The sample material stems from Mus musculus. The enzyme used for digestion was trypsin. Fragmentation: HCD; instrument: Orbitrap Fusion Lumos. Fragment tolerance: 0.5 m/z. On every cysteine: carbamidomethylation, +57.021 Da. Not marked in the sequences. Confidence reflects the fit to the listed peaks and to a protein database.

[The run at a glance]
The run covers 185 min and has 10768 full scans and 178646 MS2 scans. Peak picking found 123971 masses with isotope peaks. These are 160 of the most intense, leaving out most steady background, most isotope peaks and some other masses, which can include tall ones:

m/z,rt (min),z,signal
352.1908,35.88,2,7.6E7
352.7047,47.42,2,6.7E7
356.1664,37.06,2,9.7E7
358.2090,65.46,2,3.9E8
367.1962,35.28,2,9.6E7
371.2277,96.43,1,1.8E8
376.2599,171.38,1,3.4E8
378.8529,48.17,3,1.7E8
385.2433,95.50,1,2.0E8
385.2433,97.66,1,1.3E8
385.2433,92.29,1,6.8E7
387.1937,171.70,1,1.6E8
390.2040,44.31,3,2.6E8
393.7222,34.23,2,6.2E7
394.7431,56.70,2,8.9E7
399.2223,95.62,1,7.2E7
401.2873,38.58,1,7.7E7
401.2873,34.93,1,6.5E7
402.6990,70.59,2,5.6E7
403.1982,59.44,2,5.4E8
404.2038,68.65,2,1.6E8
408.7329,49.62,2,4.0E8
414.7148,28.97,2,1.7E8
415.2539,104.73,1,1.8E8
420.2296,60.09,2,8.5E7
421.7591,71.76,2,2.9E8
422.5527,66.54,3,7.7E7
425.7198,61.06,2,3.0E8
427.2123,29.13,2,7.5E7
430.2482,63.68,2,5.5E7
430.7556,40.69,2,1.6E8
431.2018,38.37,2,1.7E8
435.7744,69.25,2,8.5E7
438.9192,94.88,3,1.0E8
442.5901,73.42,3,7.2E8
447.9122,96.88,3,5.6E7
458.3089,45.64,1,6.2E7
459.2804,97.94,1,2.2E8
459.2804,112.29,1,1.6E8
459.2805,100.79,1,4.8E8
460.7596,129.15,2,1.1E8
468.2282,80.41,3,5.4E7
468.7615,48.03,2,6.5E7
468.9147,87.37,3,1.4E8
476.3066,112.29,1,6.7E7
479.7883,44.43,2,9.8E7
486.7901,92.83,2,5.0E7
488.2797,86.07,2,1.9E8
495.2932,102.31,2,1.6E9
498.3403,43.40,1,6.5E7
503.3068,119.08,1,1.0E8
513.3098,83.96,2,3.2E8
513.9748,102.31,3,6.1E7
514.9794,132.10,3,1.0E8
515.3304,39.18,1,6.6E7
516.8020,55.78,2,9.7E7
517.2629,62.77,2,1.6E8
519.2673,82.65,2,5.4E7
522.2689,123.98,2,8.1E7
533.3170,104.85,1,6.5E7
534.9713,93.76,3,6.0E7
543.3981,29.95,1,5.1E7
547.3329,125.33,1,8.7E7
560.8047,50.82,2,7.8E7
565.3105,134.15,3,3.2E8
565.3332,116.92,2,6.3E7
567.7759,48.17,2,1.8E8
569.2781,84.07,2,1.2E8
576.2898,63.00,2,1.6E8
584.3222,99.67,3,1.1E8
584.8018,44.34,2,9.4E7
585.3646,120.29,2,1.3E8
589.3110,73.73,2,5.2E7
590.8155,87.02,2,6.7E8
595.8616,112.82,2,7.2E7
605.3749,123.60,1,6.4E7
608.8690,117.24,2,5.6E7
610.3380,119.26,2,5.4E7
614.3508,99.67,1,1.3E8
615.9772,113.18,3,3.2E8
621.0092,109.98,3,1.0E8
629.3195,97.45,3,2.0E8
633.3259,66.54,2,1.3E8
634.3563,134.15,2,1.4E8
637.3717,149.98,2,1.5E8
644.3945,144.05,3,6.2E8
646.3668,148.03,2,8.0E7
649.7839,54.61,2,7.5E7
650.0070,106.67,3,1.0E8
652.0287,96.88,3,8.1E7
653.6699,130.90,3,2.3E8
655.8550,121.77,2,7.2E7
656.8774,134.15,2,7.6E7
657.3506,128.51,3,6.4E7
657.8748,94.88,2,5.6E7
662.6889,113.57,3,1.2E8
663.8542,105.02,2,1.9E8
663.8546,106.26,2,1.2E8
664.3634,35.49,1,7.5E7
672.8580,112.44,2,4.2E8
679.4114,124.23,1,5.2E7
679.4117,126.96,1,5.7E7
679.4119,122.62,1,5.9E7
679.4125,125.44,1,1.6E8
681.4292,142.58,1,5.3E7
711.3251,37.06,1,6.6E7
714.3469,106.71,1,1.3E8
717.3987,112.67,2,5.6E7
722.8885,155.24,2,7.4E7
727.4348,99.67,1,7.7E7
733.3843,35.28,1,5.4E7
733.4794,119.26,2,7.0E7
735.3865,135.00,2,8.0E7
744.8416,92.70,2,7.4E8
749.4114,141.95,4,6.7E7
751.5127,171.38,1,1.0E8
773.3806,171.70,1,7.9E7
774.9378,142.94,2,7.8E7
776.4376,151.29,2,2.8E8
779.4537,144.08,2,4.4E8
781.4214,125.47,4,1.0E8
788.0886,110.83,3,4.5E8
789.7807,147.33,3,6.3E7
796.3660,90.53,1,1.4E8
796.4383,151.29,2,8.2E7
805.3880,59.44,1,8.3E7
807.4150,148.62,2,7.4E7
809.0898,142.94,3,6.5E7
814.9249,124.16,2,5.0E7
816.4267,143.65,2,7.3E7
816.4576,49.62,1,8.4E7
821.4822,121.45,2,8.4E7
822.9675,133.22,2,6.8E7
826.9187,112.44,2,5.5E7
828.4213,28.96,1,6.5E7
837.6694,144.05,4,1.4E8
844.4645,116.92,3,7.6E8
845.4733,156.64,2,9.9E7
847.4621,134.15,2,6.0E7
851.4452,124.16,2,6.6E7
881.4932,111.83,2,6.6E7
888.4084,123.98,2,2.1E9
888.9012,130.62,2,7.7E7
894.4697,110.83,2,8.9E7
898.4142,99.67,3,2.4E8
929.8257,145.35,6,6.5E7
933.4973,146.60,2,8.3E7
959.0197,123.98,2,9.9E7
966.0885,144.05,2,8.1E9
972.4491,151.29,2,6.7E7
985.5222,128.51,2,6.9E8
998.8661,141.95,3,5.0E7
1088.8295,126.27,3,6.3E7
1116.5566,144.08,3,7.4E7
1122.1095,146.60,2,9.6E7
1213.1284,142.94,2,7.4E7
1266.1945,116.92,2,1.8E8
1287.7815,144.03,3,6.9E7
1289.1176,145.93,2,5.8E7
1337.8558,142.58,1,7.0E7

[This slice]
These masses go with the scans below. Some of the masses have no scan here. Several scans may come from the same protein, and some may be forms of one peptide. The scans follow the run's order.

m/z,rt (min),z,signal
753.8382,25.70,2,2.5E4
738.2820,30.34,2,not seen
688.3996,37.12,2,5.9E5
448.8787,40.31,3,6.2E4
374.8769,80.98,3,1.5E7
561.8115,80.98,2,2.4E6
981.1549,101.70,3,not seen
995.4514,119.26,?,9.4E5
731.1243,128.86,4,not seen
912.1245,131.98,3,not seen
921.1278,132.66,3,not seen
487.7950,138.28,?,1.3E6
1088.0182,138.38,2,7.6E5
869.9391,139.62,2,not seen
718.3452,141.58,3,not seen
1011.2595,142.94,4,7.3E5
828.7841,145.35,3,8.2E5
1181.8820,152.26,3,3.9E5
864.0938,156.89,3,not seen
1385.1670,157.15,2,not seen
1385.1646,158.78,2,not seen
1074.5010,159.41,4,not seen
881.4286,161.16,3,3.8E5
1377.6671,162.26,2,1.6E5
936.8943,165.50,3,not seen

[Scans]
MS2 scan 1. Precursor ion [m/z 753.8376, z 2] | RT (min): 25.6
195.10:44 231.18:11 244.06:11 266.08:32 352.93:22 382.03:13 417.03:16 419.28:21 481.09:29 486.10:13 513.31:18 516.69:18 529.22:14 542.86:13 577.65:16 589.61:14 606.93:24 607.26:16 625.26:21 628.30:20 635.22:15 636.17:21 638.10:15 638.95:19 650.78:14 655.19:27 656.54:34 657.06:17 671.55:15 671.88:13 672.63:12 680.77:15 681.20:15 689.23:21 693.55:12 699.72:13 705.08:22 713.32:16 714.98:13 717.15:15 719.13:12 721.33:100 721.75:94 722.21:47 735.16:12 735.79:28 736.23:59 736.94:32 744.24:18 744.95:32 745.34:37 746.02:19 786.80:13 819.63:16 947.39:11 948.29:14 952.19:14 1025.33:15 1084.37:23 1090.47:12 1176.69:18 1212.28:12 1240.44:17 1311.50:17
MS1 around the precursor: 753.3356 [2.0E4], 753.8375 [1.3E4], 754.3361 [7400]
What each peak is: y8 1025.33; y8^2+ 513.31; y11 1240.44; y12 1311.50; y12^2+ 656.54; b2 195.10; b3 266.08; b4 352.93; b6 481.09; b8 705.08; b10 947.39; b11 1084.37; b12 1212.28; a5 382.03; parent-H2O^2+ 744.24
Candidate: GHASGAHSNQHQM(ox)K at M+1 (confident)

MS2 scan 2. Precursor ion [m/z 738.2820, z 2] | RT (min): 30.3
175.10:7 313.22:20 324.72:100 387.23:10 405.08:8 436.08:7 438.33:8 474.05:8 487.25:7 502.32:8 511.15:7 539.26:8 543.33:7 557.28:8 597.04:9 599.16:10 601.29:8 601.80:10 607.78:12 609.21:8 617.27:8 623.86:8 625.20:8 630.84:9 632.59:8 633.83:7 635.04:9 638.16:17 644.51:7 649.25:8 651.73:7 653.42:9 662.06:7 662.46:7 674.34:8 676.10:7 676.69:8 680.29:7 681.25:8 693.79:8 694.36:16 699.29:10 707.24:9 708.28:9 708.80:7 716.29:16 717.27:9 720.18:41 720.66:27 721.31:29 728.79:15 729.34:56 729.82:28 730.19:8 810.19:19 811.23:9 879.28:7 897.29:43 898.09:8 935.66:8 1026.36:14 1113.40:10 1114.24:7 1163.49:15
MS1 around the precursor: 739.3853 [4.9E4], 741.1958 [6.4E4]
What each peak is: y3 436.08; y5 638.16; y7 810.19; y8 897.29; y9 1026.36; y10 1113.40; y10^2+ 557.28; y11^2+ 607.78; y8-H2O 879.28; parent-H2O^2+ 729.34; y7 isotope 811.23; y10 isotope 1114.24
Candidate: SSSTSESGDSDNM(ox)R (confident)

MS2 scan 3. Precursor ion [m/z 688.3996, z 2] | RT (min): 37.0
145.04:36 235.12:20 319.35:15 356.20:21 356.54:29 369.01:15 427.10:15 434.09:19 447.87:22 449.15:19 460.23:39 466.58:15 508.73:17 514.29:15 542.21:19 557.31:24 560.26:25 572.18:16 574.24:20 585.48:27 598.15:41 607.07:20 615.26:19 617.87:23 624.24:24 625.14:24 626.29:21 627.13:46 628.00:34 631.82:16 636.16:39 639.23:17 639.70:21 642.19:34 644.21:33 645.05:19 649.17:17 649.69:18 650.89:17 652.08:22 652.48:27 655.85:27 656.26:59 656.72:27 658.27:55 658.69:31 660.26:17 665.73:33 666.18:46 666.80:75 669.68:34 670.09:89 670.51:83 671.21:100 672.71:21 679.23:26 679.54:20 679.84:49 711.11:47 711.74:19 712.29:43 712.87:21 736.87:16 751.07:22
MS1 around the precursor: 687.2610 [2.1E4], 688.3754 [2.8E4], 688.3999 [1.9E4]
What each peak is: nothing assigned
Candidate: no confident match

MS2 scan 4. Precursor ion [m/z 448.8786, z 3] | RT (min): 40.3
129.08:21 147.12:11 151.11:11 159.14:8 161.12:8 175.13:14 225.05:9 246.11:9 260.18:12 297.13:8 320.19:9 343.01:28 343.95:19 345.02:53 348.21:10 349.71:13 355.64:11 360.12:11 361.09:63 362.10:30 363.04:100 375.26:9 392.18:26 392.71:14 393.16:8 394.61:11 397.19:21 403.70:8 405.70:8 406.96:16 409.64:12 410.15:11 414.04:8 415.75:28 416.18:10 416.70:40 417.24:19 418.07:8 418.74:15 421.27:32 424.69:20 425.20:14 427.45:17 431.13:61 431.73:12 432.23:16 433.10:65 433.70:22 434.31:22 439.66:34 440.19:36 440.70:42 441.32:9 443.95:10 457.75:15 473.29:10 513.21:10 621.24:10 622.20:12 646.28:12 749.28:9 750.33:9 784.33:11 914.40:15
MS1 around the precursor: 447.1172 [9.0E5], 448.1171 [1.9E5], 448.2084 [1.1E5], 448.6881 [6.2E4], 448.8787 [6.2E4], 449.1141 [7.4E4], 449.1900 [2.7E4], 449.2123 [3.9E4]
What each peak is: nothing assigned
Candidate: none found

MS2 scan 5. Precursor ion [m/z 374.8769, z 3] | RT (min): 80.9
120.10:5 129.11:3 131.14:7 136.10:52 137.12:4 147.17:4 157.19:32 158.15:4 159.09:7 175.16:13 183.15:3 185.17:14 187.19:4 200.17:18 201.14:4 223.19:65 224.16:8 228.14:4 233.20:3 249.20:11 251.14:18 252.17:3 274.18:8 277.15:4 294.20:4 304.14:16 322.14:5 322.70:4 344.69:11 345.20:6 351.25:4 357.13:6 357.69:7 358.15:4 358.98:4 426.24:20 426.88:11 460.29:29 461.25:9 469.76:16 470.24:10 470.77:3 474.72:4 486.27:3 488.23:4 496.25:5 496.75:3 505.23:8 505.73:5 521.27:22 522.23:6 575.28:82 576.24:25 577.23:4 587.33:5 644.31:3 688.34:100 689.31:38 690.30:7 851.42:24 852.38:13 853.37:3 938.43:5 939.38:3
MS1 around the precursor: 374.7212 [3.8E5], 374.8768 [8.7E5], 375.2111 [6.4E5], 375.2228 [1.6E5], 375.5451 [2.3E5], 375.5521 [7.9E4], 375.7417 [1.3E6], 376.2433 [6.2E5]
What each peak is: y1 175.16; y2 322.14; y7 851.42; y7^2+ 426.24; y8 938.43; y8^2+ 469.76; b2 185.17; b5 488.23; b6 587.33; b6^2+ 294.20; y2-H2O 304.14; a2 157.19; immonium F 120.10; y7 isotope 852.38; y8 isotope 939.38
Candidate: ALSSEVLTFR (probable)

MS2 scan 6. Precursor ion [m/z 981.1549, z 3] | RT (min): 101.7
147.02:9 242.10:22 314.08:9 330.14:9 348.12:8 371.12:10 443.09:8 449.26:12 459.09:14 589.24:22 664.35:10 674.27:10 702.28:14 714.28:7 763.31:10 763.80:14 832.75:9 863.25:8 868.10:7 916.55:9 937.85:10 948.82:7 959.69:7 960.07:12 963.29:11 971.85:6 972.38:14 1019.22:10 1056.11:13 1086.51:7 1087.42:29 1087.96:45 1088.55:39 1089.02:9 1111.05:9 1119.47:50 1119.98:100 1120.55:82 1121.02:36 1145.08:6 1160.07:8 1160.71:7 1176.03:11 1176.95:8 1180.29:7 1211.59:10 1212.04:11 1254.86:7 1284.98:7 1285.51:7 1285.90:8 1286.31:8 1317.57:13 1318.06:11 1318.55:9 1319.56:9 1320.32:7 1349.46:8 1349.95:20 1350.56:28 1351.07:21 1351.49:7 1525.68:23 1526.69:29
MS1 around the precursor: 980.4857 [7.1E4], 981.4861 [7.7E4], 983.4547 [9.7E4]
What each peak is: y1 147.02; y6 589.24; y7 702.28; y14 1526.69; y14^2+ 763.80; y16^2+ 863.25; y21^2+ 1119.98; b11 1088.55; y11-NH3 1160.71; y21-H2O^2+ 1111.05; b4-NH3 459.09; b3-H2O or y3-H2O 330.14; y18^2+ or b18^2+ 963.29
Candidate: LFSQGIGGEQAQAKFDSCLSDLAAVSNK (possible)

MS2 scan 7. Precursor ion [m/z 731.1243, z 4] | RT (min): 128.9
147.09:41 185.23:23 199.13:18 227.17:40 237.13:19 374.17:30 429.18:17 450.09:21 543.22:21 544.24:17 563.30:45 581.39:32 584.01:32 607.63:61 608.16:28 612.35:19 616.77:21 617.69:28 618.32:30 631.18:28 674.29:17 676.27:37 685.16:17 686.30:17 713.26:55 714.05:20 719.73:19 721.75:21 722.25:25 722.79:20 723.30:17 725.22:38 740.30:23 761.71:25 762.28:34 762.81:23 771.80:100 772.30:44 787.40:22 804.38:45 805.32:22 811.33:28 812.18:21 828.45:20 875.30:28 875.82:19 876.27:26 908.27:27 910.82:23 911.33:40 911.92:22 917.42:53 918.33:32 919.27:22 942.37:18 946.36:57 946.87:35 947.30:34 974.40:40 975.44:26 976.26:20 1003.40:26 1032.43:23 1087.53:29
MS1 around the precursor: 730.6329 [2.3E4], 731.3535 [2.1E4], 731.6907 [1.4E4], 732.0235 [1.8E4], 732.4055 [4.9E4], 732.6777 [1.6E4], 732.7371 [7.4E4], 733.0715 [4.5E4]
What each peak is: y3 450.09; y4 563.30; y5 676.27; y6 804.38; y7 917.42; b14^2+ 762.28; b15^2+ 811.33; b16^2+ 875.30; b16^3+ 584.01; b17^2+ 911.33; b17^3+ 607.63; b18^2+ 946.36; b19^2+ 1003.40; y6-NH3 or b22^3+ 787.40; y6 isotope 805.32; y7 isotope 918.33
Candidate: THLLSAAQGHM(ox)DEDVQAALLQIIQM(ox)R (probable)

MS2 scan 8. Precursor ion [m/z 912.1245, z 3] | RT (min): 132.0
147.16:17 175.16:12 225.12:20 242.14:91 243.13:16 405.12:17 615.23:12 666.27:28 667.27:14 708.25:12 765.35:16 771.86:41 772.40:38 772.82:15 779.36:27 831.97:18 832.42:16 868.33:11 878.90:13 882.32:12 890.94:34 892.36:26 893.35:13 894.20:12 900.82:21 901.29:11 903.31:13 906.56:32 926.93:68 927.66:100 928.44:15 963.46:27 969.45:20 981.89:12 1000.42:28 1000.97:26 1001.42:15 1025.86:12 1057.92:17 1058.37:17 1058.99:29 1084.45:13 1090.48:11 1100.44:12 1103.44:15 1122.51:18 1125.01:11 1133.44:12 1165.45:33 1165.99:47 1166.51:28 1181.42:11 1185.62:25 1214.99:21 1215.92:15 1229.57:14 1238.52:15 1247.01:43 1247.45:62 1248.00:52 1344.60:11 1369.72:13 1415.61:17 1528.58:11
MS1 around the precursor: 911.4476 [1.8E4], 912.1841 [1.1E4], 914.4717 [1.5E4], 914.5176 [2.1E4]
What each peak is: y1 175.16; y6 666.27; y7 779.36; y8 892.36; y9 963.46; y10 1100.44; y11 1229.57; y11^2+ 615.23; y12 1344.60; y13 1415.61; y13^2+ 708.25; y14^2+ 765.35; y16^2+ 878.90; y17^2+ 926.93; y18^2+ 1000.42; y19^2+ 1058.37; y20^2+ 1122.51; y21^2+ 1165.99; y22^2+ 1247.45; y22^3+ 831.97; b2 242.14; b3 405.12; b7 882.32; b2-NH3 225.12; b17-H2O^2+ 969.45; y6 isotope 667.27; y8 isotope 893.35
Candidate: LQYSQDM(ox)PNLLADEHALIASYVAR (confident)

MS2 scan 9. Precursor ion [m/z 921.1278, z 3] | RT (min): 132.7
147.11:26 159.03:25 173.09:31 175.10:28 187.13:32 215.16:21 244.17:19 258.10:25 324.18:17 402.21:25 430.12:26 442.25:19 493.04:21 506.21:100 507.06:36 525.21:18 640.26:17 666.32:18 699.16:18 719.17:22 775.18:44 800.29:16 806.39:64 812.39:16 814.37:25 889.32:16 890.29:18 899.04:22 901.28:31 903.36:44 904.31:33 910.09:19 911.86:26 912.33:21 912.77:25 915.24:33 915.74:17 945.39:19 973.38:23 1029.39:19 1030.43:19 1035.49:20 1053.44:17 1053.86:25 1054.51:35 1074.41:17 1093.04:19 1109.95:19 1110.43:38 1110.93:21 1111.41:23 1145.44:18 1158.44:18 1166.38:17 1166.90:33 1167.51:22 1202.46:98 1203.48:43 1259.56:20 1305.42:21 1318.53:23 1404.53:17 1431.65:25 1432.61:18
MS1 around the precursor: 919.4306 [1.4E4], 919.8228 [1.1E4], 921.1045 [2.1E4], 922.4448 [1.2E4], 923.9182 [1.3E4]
What each peak is: y1 175.10; y4 506.21; y7 775.18; y9 945.39; y10 1074.41; y12 1318.53; y13 1431.65; y19^2+ 1053.86; y20^2+ 1110.43; y21^2+ 1166.90; y22^2+ 1259.56; b2 173.09; b3 244.17; b4 430.12; b12^2+ 666.32; b5-H2O 525.21; parent-H2O^3+ 915.24; immonium W 159.03; y4 isotope 507.06; y13 isotope 1432.61
Candidate: TAAWLLTM(ox)NAQLLEDEGLGPDPPHR (confident)

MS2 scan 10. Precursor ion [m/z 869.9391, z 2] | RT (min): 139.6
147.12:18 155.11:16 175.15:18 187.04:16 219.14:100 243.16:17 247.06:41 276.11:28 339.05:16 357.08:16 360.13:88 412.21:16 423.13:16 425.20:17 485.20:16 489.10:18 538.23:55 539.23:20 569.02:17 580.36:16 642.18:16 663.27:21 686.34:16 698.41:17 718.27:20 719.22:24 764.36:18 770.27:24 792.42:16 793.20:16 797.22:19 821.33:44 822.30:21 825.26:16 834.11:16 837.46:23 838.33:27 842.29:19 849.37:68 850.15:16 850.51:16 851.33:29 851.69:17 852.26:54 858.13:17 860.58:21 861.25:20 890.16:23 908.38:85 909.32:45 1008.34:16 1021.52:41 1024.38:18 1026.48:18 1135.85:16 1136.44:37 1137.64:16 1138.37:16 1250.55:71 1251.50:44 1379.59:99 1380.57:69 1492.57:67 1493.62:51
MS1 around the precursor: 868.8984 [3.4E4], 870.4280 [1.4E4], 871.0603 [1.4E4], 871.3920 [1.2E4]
What each peak is: y1 175.15; y2 276.11; y3 423.13; y4 538.23; y6 764.36; y7 821.33; y8 908.38; y9 1021.52; y10 1136.44; y10^2+ 569.02; y11 1250.55; y12 1379.59; y13 1492.57; b2 247.06; b3 360.13; b4 489.10; b6 718.27; a2 219.14; y4 isotope 539.23; y7 isotope 822.30; y8 isotope 909.32; y11 isotope 1251.50; y12 isotope 1380.57; y13 isotope 1493.62
Candidate: M(ox)VIENDLSGLIDFTR (confident)

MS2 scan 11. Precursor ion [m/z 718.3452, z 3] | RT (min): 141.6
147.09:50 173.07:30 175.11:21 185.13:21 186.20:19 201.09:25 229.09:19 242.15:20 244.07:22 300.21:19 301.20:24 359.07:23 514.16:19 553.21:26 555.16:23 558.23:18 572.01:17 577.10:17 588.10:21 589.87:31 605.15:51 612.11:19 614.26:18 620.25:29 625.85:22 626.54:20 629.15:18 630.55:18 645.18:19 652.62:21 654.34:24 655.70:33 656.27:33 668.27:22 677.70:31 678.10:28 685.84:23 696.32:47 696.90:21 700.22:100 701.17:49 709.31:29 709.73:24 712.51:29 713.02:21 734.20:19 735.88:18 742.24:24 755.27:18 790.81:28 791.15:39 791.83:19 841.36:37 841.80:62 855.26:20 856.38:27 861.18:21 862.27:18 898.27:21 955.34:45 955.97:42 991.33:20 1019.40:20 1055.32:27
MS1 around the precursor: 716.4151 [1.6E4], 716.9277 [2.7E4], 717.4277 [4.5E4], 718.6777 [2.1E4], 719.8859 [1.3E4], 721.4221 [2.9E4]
What each peak is: y1 175.11; y7 861.18; y9 1055.32; y11^2+ 620.25; y12^2+ 677.70; y13^2+ 734.20; y14^2+ 791.15; y15^2+ 841.80; y16^2+ 898.27; y17^2+ 955.34; y18^2+ 991.33; y19^2+ 1019.40; b2 173.07; b3 244.07; b4 359.07; y2-NH3 229.09; b7-H2O 668.27; b6-H2O or y4-NH3 555.16; parent-H2O^3+ 712.51
Candidate: N(deam)GADLTLLDALGHDSSYYAR (confident)

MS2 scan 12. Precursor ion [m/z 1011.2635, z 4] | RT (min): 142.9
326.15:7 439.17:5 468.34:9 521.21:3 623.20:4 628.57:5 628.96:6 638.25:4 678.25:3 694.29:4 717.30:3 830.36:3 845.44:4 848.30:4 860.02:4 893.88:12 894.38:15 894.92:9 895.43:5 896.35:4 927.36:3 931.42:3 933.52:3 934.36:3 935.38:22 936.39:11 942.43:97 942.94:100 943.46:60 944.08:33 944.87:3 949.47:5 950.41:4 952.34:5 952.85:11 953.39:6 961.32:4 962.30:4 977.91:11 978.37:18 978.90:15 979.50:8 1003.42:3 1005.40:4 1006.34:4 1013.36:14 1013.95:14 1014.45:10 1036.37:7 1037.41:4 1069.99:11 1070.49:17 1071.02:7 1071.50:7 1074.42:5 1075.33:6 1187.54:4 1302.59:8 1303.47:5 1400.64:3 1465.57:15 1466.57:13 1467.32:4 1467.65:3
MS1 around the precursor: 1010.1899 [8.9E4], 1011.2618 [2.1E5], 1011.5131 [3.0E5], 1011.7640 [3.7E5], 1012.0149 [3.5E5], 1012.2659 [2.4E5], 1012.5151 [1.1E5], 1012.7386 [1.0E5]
What each peak is: y8 935.38; y8^2+ 468.34; y9 1036.37; y15^2+ 845.44; y16^2+ 894.38; y17^2+ 942.94; y18^2+ 978.37; y19^2+ 1013.36; y20^2+ 1070.49; b7 638.25; b9 961.32; b10 1074.42; b11 1187.54; b12 1302.59; b13 1465.57; b6-H2O 521.21; b17^2+ or y26^3+ 952.85; y8 isotope 936.39; y9 isotope 1037.41; b12 isotope 1303.47; b13 isotope 1466.57
Candidate: GGHTSVVCYLLDYPNNLLAAPPPDVTQLTPPSHDLNR (probable)

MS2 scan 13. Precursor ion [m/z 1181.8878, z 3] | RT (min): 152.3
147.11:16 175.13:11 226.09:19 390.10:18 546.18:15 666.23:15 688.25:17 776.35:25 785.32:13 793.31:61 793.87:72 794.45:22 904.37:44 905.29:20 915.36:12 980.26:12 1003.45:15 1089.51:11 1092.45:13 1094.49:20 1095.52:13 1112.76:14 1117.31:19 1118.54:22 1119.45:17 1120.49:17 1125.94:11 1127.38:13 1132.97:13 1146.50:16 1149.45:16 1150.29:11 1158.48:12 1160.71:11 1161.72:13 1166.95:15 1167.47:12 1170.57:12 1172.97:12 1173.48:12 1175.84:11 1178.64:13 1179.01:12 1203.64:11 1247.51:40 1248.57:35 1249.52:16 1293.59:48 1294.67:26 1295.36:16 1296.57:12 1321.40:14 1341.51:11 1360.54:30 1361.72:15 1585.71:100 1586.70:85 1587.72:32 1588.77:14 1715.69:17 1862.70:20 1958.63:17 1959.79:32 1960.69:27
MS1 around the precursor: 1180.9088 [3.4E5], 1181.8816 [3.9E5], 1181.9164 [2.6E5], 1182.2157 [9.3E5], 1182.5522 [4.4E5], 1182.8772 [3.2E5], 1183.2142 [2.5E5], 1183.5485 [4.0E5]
What each peak is: y1 175.13; y4 546.18; y6 688.25; y8 904.37; y9 1003.45; y10 1118.54; y11 1247.51; y12 1360.54; y14 1585.71; y14^2+ 793.87; y19^2+ 1125.94; b7 776.35; b10 1146.50; b11 1293.59; b15^2+ 915.36; b16 1958.63; b16^2+ 980.26; b18^2+ 1092.45; b19^2+ 1149.45; parent-H2O^3+ 1175.84; y8 isotope 905.29; y10 isotope 1119.45; y11 isotope 1248.57; b11 isotope 1294.67; y12 isotope 1361.72; y14 isotope 1586.70
Candidate: DIAEPHIPCLM(ox)PEYFEPQIEDVSEAALEER (probable)

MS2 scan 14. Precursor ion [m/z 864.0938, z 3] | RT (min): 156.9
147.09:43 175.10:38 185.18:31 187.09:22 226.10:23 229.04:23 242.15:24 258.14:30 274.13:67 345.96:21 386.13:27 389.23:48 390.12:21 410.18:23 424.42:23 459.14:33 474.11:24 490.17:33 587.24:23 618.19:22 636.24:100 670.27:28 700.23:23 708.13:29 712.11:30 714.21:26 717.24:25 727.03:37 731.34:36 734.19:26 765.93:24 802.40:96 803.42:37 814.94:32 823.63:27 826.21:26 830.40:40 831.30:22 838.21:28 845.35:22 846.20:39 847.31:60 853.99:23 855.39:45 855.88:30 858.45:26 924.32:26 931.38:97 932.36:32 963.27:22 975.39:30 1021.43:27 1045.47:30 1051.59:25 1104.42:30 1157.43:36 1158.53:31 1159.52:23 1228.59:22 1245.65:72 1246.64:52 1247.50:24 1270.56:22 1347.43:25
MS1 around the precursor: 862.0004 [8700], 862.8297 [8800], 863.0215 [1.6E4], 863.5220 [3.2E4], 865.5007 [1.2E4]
What each peak is: y1 175.10; y2 274.13; y3 389.23; y4 490.17; y6 731.34; y7 802.40; y8 931.38; y10 1158.53; y11 1245.65; b3 345.96; b4 459.14; b5 587.24; b6 734.19; b7 847.31; b8 975.39; b9 1104.42; b14^2+ 830.40; y11-NH3 1228.59; b6-NH3 or b12^2+ 717.24; y7 isotope 803.42; y8 isotope 932.36; y10 isotope 1159.52; y11 isotope 1246.64
Candidate: CGQLQM(ox)IQEQISNLEAQITDVR (confident)

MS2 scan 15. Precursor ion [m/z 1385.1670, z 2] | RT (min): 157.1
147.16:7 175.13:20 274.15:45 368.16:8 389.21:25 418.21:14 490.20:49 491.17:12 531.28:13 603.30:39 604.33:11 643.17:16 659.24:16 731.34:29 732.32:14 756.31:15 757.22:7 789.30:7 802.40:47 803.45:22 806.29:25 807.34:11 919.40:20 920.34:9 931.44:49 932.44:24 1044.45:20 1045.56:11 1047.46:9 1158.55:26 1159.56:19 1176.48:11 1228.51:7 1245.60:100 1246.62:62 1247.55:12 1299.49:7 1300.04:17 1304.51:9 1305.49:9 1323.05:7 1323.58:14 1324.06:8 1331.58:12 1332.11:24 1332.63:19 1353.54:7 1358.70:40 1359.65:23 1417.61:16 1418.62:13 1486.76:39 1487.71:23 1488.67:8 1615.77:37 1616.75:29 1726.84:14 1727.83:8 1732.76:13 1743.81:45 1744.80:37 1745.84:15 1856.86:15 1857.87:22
Against scan 14, the neutral mass is about 179.06 Da heavier. Recurring here: scan 14's y2, y3, y4, y6, y7, y8, y10 and y11.
What each peak is: y1 175.13; y2 274.15; y3 389.21; y4 490.20; y5 603.30; y6 731.34; y7 802.40; y8 931.44; y9 1044.45; y10 1158.55; y11 1245.60; y12 1358.70; y13 1486.76; y14 1615.77; y15 1743.81; y16 1856.86; y11-NH3 1228.51; y15-NH3 1726.84; y5 isotope 604.33; y7 isotope 803.45; y8 isotope 932.44; y9 isotope 1045.56; y10 isotope 1159.56; y11 isotope 1246.62; y12 isotope 1359.65; y13 isotope 1487.71; y14 isotope 1616.75; y15-NH3 isotope 1727.83; y15 isotope 1744.80; y16 isotope 1857.87
Candidate: YCGQLQM(diox)IQEQISNLEAQITDVR (probable)

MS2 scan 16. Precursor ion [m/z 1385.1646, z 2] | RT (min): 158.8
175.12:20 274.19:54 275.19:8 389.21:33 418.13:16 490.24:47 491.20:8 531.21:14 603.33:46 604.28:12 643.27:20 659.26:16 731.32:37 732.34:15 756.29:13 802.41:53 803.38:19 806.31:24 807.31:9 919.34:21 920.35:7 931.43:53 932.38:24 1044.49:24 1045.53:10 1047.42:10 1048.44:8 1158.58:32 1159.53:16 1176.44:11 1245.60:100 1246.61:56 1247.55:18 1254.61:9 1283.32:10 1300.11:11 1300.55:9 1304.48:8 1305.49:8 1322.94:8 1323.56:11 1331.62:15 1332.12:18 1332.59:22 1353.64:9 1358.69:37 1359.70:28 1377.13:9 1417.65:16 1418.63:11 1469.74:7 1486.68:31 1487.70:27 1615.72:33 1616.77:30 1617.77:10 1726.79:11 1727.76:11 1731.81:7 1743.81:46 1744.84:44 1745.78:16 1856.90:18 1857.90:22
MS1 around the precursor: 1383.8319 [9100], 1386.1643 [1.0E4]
Same precursor as scan 15, but 2 min later. Recurring here: scan 15's y9, y10, y11, y12, y13, y14, y15 and y16.
What each peak is: y1 175.12; y2 274.19; y3 389.21; y4 490.24; y5 603.33; y6 731.32; y7 802.41; y8 931.43; y9 1044.49; y10 1158.58; y11 1245.60; y12 1358.69; y13 1486.68; y14 1615.72; y15 1743.81; y16 1856.90; y13-NH3 1469.74; y15-NH3 1726.79; parent-NH3^2+ 1377.13; y7 isotope 803.38; y8 isotope 932.38; y9 isotope 1045.53; y10 isotope 1159.53; y11 isotope 1246.61; y12 isotope 1359.70; y13 isotope 1487.70; y14 isotope 1616.77; y15-NH3 isotope 1727.76; y15 isotope 1744.84; y16 isotope 1857.90
Candidate: YCGQLQM(diox)IQEQISNLEAQITDVR (probable)

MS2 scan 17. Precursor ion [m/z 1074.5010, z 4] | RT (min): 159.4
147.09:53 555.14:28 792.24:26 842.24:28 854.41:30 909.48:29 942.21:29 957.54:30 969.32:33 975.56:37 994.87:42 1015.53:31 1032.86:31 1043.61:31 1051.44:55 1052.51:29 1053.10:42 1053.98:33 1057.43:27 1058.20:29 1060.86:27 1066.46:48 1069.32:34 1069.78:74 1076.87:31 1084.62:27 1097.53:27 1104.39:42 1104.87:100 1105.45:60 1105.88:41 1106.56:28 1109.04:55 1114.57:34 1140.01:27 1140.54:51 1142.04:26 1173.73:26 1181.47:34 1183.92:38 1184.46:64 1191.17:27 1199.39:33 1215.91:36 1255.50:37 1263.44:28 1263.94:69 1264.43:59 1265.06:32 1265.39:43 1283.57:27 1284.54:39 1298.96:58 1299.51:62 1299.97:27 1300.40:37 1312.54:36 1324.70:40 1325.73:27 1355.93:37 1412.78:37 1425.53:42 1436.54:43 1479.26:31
What each peak is: y9 1058.20; y11 1284.54; y14^2+ 792.24; y19^2+ 1104.39; y20^2+ 1140.54; y21^2+ 1183.92; y22^2+ 1263.94; y23^2+ 1299.51; y24^2+ 1355.93; y25^3+ 957.54; y27^3+ 1032.86; b11 1199.39; b12 1312.54; b13 1425.53; b8-NH3 909.48
Candidate: SVNEHTEEGESLLCLACSAGYYELAQVLLAM(ox)HANVEDR (probable)

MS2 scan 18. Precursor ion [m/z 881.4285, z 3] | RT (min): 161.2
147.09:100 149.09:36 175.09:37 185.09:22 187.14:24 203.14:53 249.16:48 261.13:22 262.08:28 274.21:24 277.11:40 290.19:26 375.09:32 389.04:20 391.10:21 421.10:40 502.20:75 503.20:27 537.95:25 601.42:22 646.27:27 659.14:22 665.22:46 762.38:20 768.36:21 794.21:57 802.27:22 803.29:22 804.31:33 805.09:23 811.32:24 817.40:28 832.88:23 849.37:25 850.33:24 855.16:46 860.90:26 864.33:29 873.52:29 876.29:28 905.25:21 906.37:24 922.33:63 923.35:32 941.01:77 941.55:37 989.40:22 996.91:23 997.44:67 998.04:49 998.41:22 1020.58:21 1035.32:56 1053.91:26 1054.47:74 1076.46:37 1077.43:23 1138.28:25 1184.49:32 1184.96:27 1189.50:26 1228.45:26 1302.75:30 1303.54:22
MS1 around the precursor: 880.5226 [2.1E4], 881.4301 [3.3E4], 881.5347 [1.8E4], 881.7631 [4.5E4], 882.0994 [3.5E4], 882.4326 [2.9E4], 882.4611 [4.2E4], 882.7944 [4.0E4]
What each peak is: y1 175.09; y2 290.19; y3^2+ 203.14; y4 502.20; y5 665.22; y6 794.21; y7 922.33; y8 1035.32; b2 261.13; b3 421.10; b7 849.37; b14^2+ 804.31; b15^2+ 860.90; b17^2+ 989.40; y7-NH3 905.25; y18-H2O^2+ 1053.91; y4 isotope 503.20; y7 isotope 923.35
Candidate: FLCPAIM(ox)SPSLFNLLQEYPDDR (confident)

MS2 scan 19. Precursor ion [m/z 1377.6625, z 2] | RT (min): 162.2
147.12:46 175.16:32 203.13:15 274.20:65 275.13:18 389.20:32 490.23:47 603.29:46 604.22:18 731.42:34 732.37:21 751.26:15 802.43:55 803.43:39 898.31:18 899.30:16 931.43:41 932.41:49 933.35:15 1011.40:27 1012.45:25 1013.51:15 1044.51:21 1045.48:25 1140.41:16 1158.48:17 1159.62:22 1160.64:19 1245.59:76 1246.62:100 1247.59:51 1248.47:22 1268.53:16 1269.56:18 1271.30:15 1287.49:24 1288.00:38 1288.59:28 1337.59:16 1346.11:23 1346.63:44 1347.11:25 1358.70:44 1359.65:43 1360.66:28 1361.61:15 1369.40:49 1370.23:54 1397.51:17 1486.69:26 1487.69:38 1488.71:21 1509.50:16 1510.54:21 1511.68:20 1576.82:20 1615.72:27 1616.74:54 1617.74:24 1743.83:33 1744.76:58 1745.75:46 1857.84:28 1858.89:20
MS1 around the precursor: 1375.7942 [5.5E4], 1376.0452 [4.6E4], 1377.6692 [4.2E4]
Relative to scan 14, this peptide measures about 164.05 Da heavier. Shared peaks include scan 14's y2, y3, y4, y6, y7, y8, y10 and y11. Shifted by that mass: scan 14's b5 to 751.26 (b6 here), b6 to 898.31 (b7 here), b7 to 1011.40 (b8 here), b9 to 1268.53 (b10 here).
What each peak is: y1 175.16; y2 274.20; y3 389.20; y4 490.23; y5 603.29; y6 731.42; y7 802.43; y8 931.43; y9 1044.51; y10 1158.48; y11 1245.59; y12 1358.70; y13 1486.69; y14 1615.72; y15 1743.83; b6 751.26; b7 898.31; b8 1011.40; b10 1268.53; y6 isotope 732.37; y12 isotope 1359.65
Candidate: YCGQLQ(deam)M(ox)IQEQISNLEAQITDVR (likely); YCGQ(deam)LQM(ox)IQEQISNLEAQITDVR (unlikely)
The peaks do not settle the modification site.

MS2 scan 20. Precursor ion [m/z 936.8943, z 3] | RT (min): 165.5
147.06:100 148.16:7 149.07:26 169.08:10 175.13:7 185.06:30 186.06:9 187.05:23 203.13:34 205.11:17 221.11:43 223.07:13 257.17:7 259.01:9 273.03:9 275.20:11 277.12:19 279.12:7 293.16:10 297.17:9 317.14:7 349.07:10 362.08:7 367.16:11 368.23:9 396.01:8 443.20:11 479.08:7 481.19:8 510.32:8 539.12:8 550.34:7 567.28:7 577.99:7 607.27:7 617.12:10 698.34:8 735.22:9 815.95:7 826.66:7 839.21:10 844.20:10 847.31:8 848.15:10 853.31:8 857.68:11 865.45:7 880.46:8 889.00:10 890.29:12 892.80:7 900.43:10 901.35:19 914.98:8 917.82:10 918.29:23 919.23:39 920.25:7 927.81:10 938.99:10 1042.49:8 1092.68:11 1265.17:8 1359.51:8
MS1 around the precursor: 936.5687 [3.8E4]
What each peak is: nothing assigned
Candidate: none found

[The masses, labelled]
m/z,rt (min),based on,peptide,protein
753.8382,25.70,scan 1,GHASGAHSNQHQM(ox)K at M+1,Dtnb
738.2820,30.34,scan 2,SSSTSESGDSDNM(ox)R,Ankrd17
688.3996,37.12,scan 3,no label,-
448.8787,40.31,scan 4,no label,-
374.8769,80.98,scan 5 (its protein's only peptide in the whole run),ALSSEVLTFR,Myh15 (rests on one peptide)
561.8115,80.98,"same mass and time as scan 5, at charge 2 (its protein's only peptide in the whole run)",ALSSEVLTFR,Myh15 (rests on one peptide)
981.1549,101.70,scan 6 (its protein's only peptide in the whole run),LFSQGIGGEQAQAKFDSCLSDLAAVSNK (uncertain),"Cog4, if the peptide is right (rests on one peptide)"
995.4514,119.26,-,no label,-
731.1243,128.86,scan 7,THLLSAAQGHM(ox)DEDVQAALLQIIQM(ox)R,Uaca
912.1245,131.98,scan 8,LQYSQDM(ox)PNLLADEHALIASYVAR,Dtnb
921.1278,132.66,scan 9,TAAWLLTM(ox)NAQLLEDEGLGPDPPHR,Dab2ip
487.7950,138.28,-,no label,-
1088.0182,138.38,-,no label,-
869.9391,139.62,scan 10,M(ox)VIENDLSGLIDFTR,Dab2ip
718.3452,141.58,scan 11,N(deam)GADLTLLDALGHDSSYYAR,Uaca
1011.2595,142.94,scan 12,GGHTSVVCYLLDYPNNLLAAPPPDVTQLTPPSHDLNR,Ankrd17
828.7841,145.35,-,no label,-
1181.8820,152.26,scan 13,DIAEPHIPCLM(ox)PEYFEPQIEDVSEAALEER,Ptcd3
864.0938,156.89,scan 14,CGQLQM(ox)IQEQISNLEAQITDVR,"KRT9 of Homo sapiens (or a close relative), a contaminant"
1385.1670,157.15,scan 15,YCGQLQM(diox)IQEQISNLEAQITDVR,"KRT9 of Homo sapiens (or a close relative), a contaminant"
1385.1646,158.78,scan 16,YCGQLQM(diox)IQEQISNLEAQITDVR,"KRT9 of Homo sapiens (or a close relative), a contaminant"
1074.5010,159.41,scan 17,SVNEHTEEGESLLCLACSAGYYELAQVLLAM(ox)HANVEDR,Ankrd17
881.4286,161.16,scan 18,FLCPAIM(ox)SPSLFNLLQEYPDDR,Dab2ip
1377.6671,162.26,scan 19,YCGQLQ(deam)M(ox)IQEQISNLEAQITDVR (site uncertain),"KRT9 of Homo sapiens (or a close relative), a contaminant"
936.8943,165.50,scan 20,no label,-

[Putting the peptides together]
- Scans 1 and 8: 2 peptides of Dystrobrevin beta (Dtnb, O70585). These scans cover residues 274-287 and 361-384 of its 659 residues.
- Scans 2, 12 and 17: 3 peptides of Ankyrin repeat domain-containing protein 17 (Ankrd17, Q99NH0). These scans cover residues 255-292, 703-739 and 1601-1614 of its 2603 residues.
- Scans 7 and 11: 2 peptides of Uveal autoantigen with coiled-coil domains and ankyrin repeats (Uaca, Q8CGB3). These scans cover residues 224-243 and 1381-1406 of its 1411 residues.
- Scans 9, 10 and 18: 3 peptides of Disabled homolog 2-interacting protein (Dab2ip, Q3UHC7). These scans cover residues 525-546, 685-699 and 1002-1026 of its 1189 residues.
- Scans 14, 15, 16 and 19: 2 peptides of Keratin, type I cytoskeletal 9 (KRT9, P35527, Homo sapiens), a common contaminant. These scans cover residues 405-427 of its 623 residues.